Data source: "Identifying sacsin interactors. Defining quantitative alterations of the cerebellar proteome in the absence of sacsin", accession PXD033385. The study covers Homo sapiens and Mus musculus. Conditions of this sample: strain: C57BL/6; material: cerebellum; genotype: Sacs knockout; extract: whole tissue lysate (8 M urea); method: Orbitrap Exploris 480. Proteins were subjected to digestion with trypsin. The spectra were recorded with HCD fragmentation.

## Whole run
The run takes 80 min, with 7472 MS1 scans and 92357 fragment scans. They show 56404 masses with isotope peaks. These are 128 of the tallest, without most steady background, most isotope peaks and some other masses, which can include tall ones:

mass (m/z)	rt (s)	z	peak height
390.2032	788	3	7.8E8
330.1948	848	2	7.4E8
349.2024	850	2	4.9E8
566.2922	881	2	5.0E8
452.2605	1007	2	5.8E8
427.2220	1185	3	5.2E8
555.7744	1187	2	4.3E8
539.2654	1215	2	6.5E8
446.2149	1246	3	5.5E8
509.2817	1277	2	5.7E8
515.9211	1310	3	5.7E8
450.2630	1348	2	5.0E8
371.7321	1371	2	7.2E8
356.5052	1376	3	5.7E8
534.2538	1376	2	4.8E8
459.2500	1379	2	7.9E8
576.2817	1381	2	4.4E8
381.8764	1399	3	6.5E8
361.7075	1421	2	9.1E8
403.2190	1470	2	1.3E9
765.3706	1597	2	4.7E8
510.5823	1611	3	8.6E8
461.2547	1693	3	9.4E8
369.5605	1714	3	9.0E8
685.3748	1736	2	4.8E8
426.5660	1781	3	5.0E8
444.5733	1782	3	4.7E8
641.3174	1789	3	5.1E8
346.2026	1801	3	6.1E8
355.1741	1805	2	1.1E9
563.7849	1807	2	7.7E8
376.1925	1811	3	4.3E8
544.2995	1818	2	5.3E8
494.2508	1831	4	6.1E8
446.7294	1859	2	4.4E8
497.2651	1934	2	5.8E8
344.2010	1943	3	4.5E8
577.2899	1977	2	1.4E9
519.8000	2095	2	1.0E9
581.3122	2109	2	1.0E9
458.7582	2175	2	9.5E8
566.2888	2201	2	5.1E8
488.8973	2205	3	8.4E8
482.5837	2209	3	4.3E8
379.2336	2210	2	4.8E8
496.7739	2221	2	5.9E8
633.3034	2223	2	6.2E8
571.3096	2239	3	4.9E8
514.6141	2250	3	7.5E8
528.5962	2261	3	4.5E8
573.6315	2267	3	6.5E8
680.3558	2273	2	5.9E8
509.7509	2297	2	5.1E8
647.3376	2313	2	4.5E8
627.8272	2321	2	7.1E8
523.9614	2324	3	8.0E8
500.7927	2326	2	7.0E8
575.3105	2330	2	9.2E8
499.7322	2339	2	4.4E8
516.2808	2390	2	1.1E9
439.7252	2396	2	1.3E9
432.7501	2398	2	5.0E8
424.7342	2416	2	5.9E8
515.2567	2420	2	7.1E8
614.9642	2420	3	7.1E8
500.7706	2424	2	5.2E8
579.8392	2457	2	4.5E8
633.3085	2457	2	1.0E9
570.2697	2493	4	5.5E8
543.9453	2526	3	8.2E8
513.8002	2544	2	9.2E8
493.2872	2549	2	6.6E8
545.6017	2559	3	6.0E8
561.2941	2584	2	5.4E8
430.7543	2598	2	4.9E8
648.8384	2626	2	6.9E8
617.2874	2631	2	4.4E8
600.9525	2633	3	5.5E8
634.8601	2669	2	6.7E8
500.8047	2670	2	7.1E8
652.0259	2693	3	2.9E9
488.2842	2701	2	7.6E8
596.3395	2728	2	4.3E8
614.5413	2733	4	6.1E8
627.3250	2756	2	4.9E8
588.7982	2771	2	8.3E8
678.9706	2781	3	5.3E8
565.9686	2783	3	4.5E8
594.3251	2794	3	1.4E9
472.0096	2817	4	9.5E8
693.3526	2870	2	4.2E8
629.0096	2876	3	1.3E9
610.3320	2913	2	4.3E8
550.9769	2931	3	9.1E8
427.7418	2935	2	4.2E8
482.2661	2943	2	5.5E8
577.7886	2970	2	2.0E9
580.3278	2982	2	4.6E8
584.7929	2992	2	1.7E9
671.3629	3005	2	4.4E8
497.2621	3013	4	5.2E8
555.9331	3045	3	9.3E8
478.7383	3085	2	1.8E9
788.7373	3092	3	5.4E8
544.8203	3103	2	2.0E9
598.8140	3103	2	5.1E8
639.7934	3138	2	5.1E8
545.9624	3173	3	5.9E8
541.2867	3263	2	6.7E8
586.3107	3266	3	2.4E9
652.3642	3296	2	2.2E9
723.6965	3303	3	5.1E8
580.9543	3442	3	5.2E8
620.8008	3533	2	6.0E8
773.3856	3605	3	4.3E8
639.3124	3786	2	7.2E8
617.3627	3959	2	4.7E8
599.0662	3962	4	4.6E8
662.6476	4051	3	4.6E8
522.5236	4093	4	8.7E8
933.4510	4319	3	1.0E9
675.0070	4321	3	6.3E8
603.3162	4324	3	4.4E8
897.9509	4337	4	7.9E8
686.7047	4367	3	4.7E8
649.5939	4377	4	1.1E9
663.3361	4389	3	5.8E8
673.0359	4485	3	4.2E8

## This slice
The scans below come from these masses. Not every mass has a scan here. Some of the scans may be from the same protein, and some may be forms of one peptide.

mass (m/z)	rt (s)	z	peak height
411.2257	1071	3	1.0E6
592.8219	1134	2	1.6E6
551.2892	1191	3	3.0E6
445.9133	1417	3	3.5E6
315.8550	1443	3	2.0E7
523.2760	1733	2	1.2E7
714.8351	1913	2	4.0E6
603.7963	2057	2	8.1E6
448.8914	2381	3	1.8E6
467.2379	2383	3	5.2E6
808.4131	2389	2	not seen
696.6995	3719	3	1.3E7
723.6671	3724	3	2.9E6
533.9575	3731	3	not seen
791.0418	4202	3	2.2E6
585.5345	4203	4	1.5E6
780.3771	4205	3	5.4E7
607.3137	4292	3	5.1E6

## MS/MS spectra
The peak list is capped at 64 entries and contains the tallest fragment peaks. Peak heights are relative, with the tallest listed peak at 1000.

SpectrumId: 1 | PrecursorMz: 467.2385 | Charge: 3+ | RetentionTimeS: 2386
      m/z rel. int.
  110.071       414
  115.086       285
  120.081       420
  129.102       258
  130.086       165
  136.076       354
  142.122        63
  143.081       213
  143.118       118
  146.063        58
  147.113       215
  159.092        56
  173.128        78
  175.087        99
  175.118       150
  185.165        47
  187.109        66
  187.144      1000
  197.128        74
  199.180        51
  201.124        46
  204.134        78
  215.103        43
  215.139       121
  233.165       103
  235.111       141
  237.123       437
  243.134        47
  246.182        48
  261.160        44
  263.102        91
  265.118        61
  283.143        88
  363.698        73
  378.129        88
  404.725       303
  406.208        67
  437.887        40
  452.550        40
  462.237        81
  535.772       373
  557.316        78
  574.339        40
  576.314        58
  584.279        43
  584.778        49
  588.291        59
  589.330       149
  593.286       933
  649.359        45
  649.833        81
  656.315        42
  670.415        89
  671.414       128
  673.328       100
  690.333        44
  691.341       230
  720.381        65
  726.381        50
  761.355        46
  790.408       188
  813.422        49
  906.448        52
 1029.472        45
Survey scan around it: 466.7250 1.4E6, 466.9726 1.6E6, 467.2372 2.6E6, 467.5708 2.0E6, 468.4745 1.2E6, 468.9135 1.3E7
Top candidate: TIDFDAYSVGRR (near certain)
Peak assignments: 120.081 imm. F; 136.076 imm. Y; 175.118 y1; 187.109 int(SV); 187.144 a2; 197.128 b2-H2O; 215.139 b2; 263.102 int(DF); 378.129 int(DFD); 404.725 y7^2; 462.237 y8^2; 535.772 y9^2; 557.316 y5-NH3; 574.339 y5; 584.279 y10-H2O^2; 584.778 y10-NH3^2; 593.286 y10^2; 649.833 y11^2; 720.381 y6-NH3; 906.448 y8-NH3

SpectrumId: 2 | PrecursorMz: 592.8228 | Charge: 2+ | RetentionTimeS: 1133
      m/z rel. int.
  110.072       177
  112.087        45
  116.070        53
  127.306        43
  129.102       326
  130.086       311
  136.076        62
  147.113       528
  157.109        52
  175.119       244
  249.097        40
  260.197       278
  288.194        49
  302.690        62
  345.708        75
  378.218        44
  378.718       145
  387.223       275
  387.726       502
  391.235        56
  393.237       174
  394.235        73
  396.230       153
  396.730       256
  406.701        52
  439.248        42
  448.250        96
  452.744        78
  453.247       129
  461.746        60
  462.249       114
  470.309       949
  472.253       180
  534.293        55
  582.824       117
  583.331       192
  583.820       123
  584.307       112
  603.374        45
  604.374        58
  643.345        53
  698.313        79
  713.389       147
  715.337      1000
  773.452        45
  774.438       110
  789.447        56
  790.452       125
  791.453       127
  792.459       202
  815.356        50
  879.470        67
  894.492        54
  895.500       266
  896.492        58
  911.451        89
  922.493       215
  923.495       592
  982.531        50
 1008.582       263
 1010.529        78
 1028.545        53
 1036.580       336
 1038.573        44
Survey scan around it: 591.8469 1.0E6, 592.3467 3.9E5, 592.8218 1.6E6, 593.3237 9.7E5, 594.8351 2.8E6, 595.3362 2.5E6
Top candidate: RSLDQDPVVR (near certain)
Peak assignments: 112.087 imm. R-NH3; 157.109 y1-H2O; 175.119 y1; 406.701 b7^2; 462.249 y8-H2O^2; 470.309 y4; 472.253 b4; 583.820 precursor-H2O^2; 584.307 precursor-NH3^2; 698.313 b6-NH3; 713.389 y6; 715.337 b6; 911.451 b8; 923.495 y8-H2O; 982.531 a9; 1010.529 b9; 1028.545 y9
Another precursor seems to contribute: RVHPISTMIK, 2+, precursor 591.34. Ions: 147.113 y1; 260.197 y2; 391.235 y3; 393.237 b3; 603.374 b5; 791.453 b7; 922.493 b8

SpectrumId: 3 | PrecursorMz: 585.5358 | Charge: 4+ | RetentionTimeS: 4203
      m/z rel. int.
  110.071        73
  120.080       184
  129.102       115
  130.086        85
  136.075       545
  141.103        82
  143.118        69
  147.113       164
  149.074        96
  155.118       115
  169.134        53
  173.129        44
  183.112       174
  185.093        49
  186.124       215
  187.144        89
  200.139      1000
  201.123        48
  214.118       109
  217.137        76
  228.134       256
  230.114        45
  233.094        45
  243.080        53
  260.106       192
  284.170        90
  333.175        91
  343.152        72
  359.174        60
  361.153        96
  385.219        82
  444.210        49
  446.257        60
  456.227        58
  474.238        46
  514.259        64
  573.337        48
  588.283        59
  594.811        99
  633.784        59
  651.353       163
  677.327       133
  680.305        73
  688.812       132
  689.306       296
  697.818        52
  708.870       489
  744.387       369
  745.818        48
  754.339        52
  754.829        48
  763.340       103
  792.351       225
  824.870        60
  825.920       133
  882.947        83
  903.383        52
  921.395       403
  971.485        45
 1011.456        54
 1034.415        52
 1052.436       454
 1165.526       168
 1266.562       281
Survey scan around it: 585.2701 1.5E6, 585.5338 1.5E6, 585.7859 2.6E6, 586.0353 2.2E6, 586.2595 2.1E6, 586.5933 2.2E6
Top candidate: NVETMNYADIERTINELGEK (near certain)
Peak assignments: 129.102 y1-H2O; 130.086 y1-NH3; 136.075 imm. Y; 147.113 y1; 186.124 a2; 214.118 b2; 333.175 y3; 444.210 b4; 446.257 y4; 594.811 y10^2; 651.353 y11^2; 689.306 b6; 708.870 y12^2; 744.387 y13^2; 825.920 y14^2; 882.947 y15^2
Another precursor seems to contribute: NLMQTLMEDYETHK, 3+, precursor 584.93. Ions: 228.134 b2; 284.170 y2; 359.174 b3; 385.219 y3; 514.259 y4; 588.283 b5; 677.327 y5; 792.351 y6; 921.395 y7; 1052.436 y8; 1266.562 y10

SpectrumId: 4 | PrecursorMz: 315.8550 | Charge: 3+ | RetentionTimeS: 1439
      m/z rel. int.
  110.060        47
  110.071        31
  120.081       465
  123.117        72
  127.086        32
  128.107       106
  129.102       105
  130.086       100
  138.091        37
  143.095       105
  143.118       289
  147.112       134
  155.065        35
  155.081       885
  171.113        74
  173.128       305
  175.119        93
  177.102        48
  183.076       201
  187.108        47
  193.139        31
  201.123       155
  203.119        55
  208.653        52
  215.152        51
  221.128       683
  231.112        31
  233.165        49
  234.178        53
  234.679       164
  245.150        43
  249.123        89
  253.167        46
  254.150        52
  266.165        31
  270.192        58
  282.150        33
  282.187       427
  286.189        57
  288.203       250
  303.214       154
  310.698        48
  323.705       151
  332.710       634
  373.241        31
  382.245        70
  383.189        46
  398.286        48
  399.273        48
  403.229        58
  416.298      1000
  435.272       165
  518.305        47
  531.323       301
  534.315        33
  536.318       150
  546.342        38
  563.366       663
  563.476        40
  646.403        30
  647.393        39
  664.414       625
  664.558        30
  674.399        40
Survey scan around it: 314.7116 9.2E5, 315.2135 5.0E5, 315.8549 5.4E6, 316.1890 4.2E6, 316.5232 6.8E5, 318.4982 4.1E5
Top candidate: [-18.0106]-EAVTFLRK (likely)
Peak assignments: 120.081 imm. F; 129.102 y1-H2O; 130.086 y1-NH3; 143.118 int(AV-CO); 147.112 y1; 155.081 a2; 171.113 int(AV); 173.128 int(VT-CO); 183.076 b2; 201.123 int(VT); 208.653 y3^2; 221.128 int(TF-CO); 231.112 int(TF-H2O); 249.123 int(TF); 254.150 a3; 270.192 int(LR); 282.187 y4^2; 286.189 y2-NH3; 303.214 y2; 323.705 y5-H2O^2; 332.710 y5^2; 373.241 y6-H2O^2; 382.245 y6^2; 383.189 b4; 398.286 y3-H2O; 399.273 y3-NH3; 416.298 y3; 518.305 int(TFLR); 546.342 y4-NH3; 563.366 y4; 646.403 y5-H2O; 647.393 y5-NH3; 664.414 y5

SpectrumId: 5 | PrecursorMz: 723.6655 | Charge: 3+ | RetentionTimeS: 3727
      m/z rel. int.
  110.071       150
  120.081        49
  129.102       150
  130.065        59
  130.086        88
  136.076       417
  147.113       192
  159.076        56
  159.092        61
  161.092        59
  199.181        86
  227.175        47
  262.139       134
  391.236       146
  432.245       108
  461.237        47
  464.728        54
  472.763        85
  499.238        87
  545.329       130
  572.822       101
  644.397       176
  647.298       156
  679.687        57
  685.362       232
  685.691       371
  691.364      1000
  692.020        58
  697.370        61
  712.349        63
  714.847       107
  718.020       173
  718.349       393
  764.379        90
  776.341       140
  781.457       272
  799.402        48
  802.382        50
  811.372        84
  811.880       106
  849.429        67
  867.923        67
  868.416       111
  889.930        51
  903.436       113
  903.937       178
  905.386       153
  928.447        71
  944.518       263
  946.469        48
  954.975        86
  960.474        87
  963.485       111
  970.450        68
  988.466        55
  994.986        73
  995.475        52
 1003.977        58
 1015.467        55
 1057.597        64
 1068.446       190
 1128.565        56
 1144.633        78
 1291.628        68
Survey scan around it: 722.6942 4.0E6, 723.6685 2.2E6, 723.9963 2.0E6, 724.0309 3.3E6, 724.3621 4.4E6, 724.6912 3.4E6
Top candidate: LLTETEDWLYEEGEDQAK (near certain)
Peak assignments: 129.102 y1-H2O; 130.086 y1-NH3; 136.076 imm. Y; 147.113 y1; 159.092 imm. W; 199.181 a2; 227.175 b2; 461.237 y4; 647.298 y6; 776.341 y7; 802.382 b7; 905.386 y8; 970.450 b8-H2O; 988.466 b8; 1068.446 y9

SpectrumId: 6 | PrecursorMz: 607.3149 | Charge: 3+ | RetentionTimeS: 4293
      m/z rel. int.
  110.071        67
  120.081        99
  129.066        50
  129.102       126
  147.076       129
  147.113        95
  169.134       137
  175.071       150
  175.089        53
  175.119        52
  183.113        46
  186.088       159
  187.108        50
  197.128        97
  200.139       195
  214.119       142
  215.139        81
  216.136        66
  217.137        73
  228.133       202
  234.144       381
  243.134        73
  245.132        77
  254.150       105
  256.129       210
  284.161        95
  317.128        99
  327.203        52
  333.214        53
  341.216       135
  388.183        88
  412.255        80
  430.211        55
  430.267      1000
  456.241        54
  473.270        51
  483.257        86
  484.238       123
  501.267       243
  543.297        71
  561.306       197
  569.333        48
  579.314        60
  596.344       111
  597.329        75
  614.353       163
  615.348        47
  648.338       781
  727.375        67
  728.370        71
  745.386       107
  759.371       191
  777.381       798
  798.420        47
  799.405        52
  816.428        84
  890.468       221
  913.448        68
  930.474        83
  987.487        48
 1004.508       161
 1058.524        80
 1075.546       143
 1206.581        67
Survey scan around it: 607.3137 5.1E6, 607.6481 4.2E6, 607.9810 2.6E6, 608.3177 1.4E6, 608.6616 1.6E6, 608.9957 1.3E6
Top candidate: SSVNLLMANLESMPVSK (near certain)
Peak assignments: 129.102 y1-H2O; 147.076 a2; 147.113 y1; 169.134 int(PV-CO); 175.071 b2; 186.088 int(AN); 187.108 int(SV); 197.128 int(PV); 200.139 int(NL-CO); 214.119 int(VN); 215.139 int(LE-CO); 216.136 y2-H2O; 217.137 int(LM-CO); 228.133 int(NL); 234.144 y2; 243.134 int(LE); 245.132 int(LM); 256.129 b3-H2O; 284.161 int(PVS); 317.128 int(MAN); 327.203 int(VNL); 333.214 y3; 341.216 int(NLL); 388.183 b4; 412.255 y4-H2O; 430.211 int(LMAN); 430.267 y4; 473.270 a5; 483.257 b5-H2O; 484.238 b5-NH3; 501.267 b5; 543.297 y5-H2O; 561.306 y5; 596.344 b6-H2O; 597.329 b6-NH3; 614.353 b6; 648.338 y6; 727.375 b7-H2O; 728.370 b7-NH3; 745.386 b7; 759.371 y7-H2O; 777.381 y7; 798.420 b8-H2O; 799.405 b8-NH3; 816.428 b8; 890.468 y8; 913.448 b9-NH3; 930.474 b9; 987.487 y9-NH3; 1004.508 y9; 1058.524 y10-NH3; 1075.546 y10; 1206.581 y11

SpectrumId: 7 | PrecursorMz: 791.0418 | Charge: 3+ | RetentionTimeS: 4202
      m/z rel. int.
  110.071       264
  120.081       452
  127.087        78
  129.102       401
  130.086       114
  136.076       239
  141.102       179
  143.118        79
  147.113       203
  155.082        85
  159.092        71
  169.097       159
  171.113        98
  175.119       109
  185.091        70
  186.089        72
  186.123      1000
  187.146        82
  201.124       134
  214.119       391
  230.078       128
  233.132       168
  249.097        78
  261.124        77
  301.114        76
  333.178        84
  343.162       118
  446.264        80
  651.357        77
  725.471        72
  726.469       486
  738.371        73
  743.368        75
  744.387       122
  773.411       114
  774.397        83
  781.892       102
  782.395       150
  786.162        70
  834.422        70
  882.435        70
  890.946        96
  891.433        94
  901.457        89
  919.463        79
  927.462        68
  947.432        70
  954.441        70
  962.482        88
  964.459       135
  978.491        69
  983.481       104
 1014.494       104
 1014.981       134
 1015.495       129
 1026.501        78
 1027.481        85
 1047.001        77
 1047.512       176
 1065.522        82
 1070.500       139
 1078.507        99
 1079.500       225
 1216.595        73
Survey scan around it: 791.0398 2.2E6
Top candidate: NVETM[+31.9898]NYADIERTINELGEK (toss-up)
Peak assignments: 129.102 y1-H2O; 130.086 y1-NH3; 136.076 imm. Y; 147.113 y1; 186.123 a2; 214.119 b2; 333.178 y3; 343.162 b3; 446.264 y4; 651.357 y11^2; 744.387 y13^2; 964.459 y16^2; 1014.981 y17^2; 1070.500 y18-H2O^2; 1079.500 y18^2

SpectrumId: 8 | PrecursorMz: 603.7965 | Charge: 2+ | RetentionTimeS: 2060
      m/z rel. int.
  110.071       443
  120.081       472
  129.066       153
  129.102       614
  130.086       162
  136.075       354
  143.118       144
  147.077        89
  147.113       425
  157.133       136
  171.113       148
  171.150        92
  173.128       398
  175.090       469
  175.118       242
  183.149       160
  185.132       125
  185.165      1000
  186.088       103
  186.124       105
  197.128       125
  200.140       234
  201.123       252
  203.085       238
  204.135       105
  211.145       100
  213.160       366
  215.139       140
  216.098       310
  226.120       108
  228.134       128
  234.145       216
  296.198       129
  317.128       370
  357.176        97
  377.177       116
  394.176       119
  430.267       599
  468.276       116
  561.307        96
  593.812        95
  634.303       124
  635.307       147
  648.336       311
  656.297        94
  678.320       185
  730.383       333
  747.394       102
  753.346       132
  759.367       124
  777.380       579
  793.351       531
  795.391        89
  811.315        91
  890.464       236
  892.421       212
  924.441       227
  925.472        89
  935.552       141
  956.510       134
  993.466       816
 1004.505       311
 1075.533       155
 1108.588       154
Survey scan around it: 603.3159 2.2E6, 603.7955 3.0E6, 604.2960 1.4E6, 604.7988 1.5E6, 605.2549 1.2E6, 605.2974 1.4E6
Compared with scan 6, the neutral mass is about 613.34 Da lighter. Shared peaks include that scan's y2, y4, y5, y6, y7, y8, y9 and y10. Moved by the same mass: that scan's b8 to 203.085 (b2 here), b9 to 317.128 (b3 here).
Top candidate: MANLESMPVSK (near certain)
Peak assignments: 129.102 y1-H2O; 130.086 y1-NH3; 147.113 y1; 175.090 a2; 203.085 b2; 234.145 y2; 317.128 b3; 357.176 int(NLE); 430.267 y4; 561.307 y5; 648.336 y6; 759.367 y7-H2O; 777.380 y7; 890.464 y8; 1004.505 y9; 1075.533 y10

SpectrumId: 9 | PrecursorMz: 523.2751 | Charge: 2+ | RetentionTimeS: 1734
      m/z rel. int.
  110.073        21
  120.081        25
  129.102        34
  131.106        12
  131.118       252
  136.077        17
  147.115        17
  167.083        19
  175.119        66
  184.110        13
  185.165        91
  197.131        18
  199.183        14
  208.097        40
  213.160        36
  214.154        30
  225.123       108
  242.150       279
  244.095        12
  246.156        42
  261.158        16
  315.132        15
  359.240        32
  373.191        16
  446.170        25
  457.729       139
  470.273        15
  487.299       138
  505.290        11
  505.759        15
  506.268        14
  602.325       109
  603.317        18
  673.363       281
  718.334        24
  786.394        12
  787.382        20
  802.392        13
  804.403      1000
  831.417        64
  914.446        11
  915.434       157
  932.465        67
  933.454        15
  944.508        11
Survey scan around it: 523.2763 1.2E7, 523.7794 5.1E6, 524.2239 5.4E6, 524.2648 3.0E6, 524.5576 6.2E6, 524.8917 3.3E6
Top candidate: LQMADQIAR (near certain)
Peak assignments: 175.119 y1; 214.154 a2; 225.123 b2-NH3; 242.150 b2; 246.156 y2; 315.132 int(ADQ); 359.240 y3; 373.191 b3; 446.170 int(QMAD); 457.729 y8-H2O^2; 470.273 y4-NH3; 487.299 y4; 602.325 y5; 673.363 y6; 786.394 y7-H2O; 787.382 y7-NH3; 804.403 y7; 914.446 y8-H2O; 915.434 y8-NH3; 932.465 y8

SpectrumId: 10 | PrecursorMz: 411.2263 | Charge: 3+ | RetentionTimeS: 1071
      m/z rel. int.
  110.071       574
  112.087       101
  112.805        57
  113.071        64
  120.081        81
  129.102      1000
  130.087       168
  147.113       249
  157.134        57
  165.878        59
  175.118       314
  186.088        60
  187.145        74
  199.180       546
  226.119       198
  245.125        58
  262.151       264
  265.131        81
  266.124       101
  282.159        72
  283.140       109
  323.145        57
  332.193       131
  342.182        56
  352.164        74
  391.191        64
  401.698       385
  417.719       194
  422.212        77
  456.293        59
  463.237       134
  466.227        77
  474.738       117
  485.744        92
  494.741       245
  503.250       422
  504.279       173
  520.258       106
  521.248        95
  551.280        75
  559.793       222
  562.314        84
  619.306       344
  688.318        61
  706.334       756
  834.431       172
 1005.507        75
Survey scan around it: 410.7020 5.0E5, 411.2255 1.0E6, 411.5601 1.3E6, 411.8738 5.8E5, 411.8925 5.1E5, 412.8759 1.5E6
Top candidate: LIGNKSDLESR (near certain)
Peak assignments: 112.087 imm. R-NH3; 175.118 y1; 199.180 a2; 245.125 y2-NH3; 262.151 y2; 391.191 y3; 417.719 y7^2; 466.227 y8-NH3^2; 474.738 y8^2; 494.741 y9-NH3^2; 503.250 y9^2; 504.279 y4; 551.280 y10-NH3^2; 559.793 y10^2; 619.306 y5; 688.318 y6-H2O; 706.334 y6; 834.431 y7; 1005.507 y9

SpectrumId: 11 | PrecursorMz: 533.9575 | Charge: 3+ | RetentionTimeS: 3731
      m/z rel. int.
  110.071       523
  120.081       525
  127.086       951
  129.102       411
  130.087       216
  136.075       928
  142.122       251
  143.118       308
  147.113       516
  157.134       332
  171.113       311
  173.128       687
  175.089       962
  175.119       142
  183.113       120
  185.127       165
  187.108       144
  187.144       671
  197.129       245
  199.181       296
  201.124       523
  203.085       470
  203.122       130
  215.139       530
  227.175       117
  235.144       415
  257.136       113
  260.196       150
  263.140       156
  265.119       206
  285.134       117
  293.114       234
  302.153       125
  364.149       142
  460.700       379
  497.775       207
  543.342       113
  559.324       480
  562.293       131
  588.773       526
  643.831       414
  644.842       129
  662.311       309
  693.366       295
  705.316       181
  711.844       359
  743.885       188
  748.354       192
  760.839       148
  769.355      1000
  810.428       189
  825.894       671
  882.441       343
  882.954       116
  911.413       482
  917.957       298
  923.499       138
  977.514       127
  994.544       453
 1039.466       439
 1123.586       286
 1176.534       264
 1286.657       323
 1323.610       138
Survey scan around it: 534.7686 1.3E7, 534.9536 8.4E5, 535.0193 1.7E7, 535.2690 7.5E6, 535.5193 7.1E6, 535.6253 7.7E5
Top candidate: ITVYEALNHPW[+15.9949]LK (toss-up) / ITVYEALNHP[+15.9949]WLK (long shot)
Peak assignments (first sequence): 110.071 imm. H; 129.102 y1-H2O; 130.087 y1-NH3; 136.075 imm. Y; 147.113 y1; 187.144 a2; 197.129 b2-H2O; 215.139 b2; 260.196 y2; 364.149 int(YEA); 497.775 y8^2; 559.324 y4; 562.293 y9^2; 643.831 y10^2; 662.311 b11-NH3^2; 693.366 y11^2; 743.885 y12^2; 810.428 y6; 923.499 y7; 977.514 y8-NH3; 994.544 y8; 1123.586 y9; 1286.657 y10

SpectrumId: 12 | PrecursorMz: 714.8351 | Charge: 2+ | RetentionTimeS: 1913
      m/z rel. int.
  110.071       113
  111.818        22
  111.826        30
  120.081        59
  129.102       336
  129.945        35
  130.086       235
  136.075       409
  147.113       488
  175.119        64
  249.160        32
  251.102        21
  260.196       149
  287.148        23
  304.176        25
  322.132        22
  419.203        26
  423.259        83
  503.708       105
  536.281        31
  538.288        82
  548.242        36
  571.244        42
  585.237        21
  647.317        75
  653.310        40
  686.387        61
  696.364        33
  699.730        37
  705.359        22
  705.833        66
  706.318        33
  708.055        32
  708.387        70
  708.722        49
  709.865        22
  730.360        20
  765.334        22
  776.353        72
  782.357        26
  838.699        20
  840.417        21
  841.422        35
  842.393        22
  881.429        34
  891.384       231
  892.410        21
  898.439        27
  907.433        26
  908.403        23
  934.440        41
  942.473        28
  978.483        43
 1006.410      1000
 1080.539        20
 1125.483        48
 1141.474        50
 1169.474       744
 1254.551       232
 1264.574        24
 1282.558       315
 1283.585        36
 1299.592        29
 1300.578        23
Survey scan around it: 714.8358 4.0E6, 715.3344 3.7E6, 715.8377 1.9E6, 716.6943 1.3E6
Top candidate: FRDEVEDDYIK (near certain)
Peak assignments: 120.081 imm. F; 129.102 y1-H2O; 130.086 y1-NH3; 136.075 imm. Y; 147.113 y1; 260.196 y2; 287.148 b2-NH3; 304.176 b2; 419.203 b3; 423.259 y3; 503.708 b8^2; 538.288 y4; 548.242 b4; 585.237 b9^2; 647.317 b5; 653.310 y5; 705.833 precursor-H2O^2; 706.318 precursor-NH3^2; 765.334 y6-NH3; 776.353 b6; 782.357 y6; 881.429 y7; 891.384 b7; 1006.410 b8; 1125.483 y9; 1141.474 a9; 1169.474 b9; 1264.574 y10-NH3; 1282.558 b10

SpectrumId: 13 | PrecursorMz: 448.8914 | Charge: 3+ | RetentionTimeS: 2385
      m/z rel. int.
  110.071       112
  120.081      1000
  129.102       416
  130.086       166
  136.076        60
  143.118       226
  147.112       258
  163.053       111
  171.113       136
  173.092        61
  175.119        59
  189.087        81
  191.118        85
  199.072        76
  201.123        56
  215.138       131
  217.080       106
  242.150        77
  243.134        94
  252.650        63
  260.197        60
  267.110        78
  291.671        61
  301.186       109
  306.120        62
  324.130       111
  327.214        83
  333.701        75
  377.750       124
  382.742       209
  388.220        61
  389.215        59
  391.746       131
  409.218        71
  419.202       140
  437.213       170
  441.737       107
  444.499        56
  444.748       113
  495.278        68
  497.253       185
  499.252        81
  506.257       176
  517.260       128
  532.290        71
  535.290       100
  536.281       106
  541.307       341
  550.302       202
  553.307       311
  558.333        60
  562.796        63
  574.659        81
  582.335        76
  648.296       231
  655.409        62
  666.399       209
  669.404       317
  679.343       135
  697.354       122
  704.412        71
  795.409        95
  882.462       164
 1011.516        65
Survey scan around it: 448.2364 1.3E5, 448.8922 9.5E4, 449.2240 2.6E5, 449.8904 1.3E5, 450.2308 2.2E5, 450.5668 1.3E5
Top candidate: EHGLIFMET[-18.0106]SAK (toss-up) / EHGLIFMETS[-18.0106]AK (long shot) / EHGLIFME[-18.0106]TSAK (long shot)
Peak assignments (first sequence): 110.071 imm. H; 120.081 imm. F; 129.102 y1-H2O; 130.086 y1-NH3; 147.112 y1; 201.123 y2-NH3; 267.110 b2; 306.120 b3-H2O; 324.130 b3; 388.220 y4; 409.218 a4; 419.202 b4-H2O; 437.213 b4; 499.252 y5-H2O; 517.260 y5; 532.290 b5-H2O; 550.302 b5; 648.296 y6; 679.343 b6-H2O; 697.354 b6

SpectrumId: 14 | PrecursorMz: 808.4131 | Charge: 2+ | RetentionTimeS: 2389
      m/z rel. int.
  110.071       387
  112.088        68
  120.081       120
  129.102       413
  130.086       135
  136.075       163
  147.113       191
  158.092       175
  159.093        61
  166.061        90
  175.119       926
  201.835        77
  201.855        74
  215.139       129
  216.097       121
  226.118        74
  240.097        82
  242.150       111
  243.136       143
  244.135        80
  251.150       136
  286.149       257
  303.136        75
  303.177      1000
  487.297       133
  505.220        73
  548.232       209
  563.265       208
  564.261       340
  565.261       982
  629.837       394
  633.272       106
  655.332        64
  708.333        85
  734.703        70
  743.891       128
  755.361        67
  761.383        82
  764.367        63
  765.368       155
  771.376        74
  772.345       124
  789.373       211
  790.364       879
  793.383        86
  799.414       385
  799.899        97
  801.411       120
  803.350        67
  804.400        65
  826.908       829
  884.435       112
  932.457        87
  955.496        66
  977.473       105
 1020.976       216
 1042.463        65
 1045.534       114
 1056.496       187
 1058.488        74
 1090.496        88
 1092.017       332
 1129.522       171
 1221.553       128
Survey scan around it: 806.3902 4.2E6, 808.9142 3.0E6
Against scan 9, the neutral mass is about 570.28 Da heavier. Shared peaks include scan 9's y1, y4, y7 and y8.
Top candidate: ELDGRLQMADQIAR (very likely)
Peak assignments: 112.088 imm. R-NH3; 158.092 y1-NH3; 175.119 y1; 215.139 a2; 243.136 b2; 487.297 y4; 565.261 b10^2; 629.837 y11^2; 743.891 y13^2; 799.414 precursor-H2O^2; 799.899 precursor-NH3^2; 804.400 y7; 932.457 y8; 1045.534 y9; 1129.522 b10

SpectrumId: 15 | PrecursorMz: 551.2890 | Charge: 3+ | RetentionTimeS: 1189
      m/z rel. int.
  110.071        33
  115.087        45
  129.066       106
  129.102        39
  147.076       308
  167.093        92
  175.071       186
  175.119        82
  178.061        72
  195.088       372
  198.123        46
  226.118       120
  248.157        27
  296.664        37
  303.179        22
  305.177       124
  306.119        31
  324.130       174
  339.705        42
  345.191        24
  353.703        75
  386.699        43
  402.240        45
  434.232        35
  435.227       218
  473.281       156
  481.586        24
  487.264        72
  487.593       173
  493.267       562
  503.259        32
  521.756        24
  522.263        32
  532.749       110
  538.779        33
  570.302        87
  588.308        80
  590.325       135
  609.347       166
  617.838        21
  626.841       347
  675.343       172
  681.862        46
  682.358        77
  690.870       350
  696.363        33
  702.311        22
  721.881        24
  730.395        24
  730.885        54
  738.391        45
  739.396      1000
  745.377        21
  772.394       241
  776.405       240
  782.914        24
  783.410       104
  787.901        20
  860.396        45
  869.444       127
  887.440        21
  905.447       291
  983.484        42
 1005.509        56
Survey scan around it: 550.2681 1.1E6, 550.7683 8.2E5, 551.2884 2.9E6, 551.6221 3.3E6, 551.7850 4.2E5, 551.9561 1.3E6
Top candidate: SSPQIRNPPSDAVQR (near certain)
Peak assignments: 147.076 a2; 175.071 b2; 175.119 y1; 198.123 int(PQ-CO); 226.118 int(PQ); 303.179 y2; 386.699 y7^2; 435.227 y8^2; 473.281 y4; 493.267 y13^3; 570.302 y10^2; 588.308 y5; 609.347 int(PQIRN); 617.838 y11-H2O^2; 626.841 y11^2; 675.343 y6; 681.862 y12-H2O^2; 682.358 y12-NH3^2; 690.870 y12^2; 730.395 y13-H2O^2; 730.885 y13-NH3^2; 739.396 y13^2; 772.394 y7; 782.914 y14^2; 783.410 b7; 869.444 y8; 983.484 y9

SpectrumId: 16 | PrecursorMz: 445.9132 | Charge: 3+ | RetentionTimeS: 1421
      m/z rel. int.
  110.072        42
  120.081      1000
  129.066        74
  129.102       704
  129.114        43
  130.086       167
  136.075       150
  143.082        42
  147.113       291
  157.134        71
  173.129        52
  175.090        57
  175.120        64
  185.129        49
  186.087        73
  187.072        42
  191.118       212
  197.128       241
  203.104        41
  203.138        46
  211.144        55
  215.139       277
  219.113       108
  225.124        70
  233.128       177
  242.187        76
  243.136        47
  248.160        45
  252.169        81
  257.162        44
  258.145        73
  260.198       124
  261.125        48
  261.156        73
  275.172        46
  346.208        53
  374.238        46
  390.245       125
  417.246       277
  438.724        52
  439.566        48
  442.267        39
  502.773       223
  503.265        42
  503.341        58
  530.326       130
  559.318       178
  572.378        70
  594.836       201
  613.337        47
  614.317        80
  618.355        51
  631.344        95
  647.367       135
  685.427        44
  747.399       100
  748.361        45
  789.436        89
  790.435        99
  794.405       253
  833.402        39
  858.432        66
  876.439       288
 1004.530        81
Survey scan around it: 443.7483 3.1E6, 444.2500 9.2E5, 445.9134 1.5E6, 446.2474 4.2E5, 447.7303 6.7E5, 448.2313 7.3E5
Top candidate: FALKEEDISRK (near certain)
Peak assignments: 120.081 imm. F; 129.102 y1-H2O; 129.114 imm. R; 130.086 y1-NH3; 147.113 y1; 157.134 int(AL-CO); 185.129 int(AL); 191.118 a2; 219.113 b2; 242.187 int(LK); 252.169 y4^2; 258.145 int(KE); 390.245 y3; 438.724 y7^2; 442.267 int(ALKE); 502.773 y8^2; 559.318 y9^2; 594.836 y10^2; 618.355 y5; 747.399 y6; 833.402 b7; 858.432 y7-H2O; 876.439 y7; 1004.530 y8

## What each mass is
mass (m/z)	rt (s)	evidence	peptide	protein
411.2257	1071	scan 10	LIGNKSDLESR	Rab2a (or a close relative)
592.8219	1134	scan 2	RSLDQDPVVR	Hsph1
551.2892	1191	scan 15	SSPQIRNPPSDAVQR	Cask
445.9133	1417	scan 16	FALKEEDISRK	Mtfr1l
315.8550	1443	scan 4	[-18.0106]-EAVTFLRK (uncertain)	Dlst, if the peptide is right
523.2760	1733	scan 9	LQMADQIAR	Cadps
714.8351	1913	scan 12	FRDEVEDDYIK	Spock2
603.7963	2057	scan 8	MANLESMPVSK	Cadps
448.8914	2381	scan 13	EHGLIFMET[-18.0106]SAK (site uncertain)	Rab2a (or a close relative)
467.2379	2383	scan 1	TIDFDAYSVGRR	Crmp1
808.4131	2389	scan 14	ELDGRLQMADQIAR	Cadps
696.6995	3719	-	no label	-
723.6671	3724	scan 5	LLTETEDWLYEEGEDQAK	Hsph1
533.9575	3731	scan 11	ITVYEALNHPW[+15.9949]LK (uncertain)	Cask, if the peptide is right
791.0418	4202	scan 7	NVETM[+31.9898]NYADIERTINELGEK (only a guess)	Dlst, if the peptide is right
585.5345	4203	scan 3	NVETMNYADIERTINELGEK	Dlst
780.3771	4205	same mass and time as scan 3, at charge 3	NVETMNYADIERTINELGEK	Dlst
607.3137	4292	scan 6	SSVNLLMANLESMPVSK	Cadps

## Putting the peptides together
- Scans 2 and 5: 2 peptides of Heat shock protein 105 kDa (Hsph1, Q61699). These scans cover residues 669-686 and 773-782 of its 858 residues.
- Scans 6, 8, 9 and 14: 4 peptides of Calcium-dependent secretion activator 1 (Cadps, Q80TJ1). These scans cover residues 308-321 and 343-359 of its 1355 residues.
- Scans 10 and 13: 2 peptides of Ras-related protein Rab-2A (Rab2a, P53994). These scans cover residues 116-126 and 140-151 of its 212 residues. Each could also come from a close relative.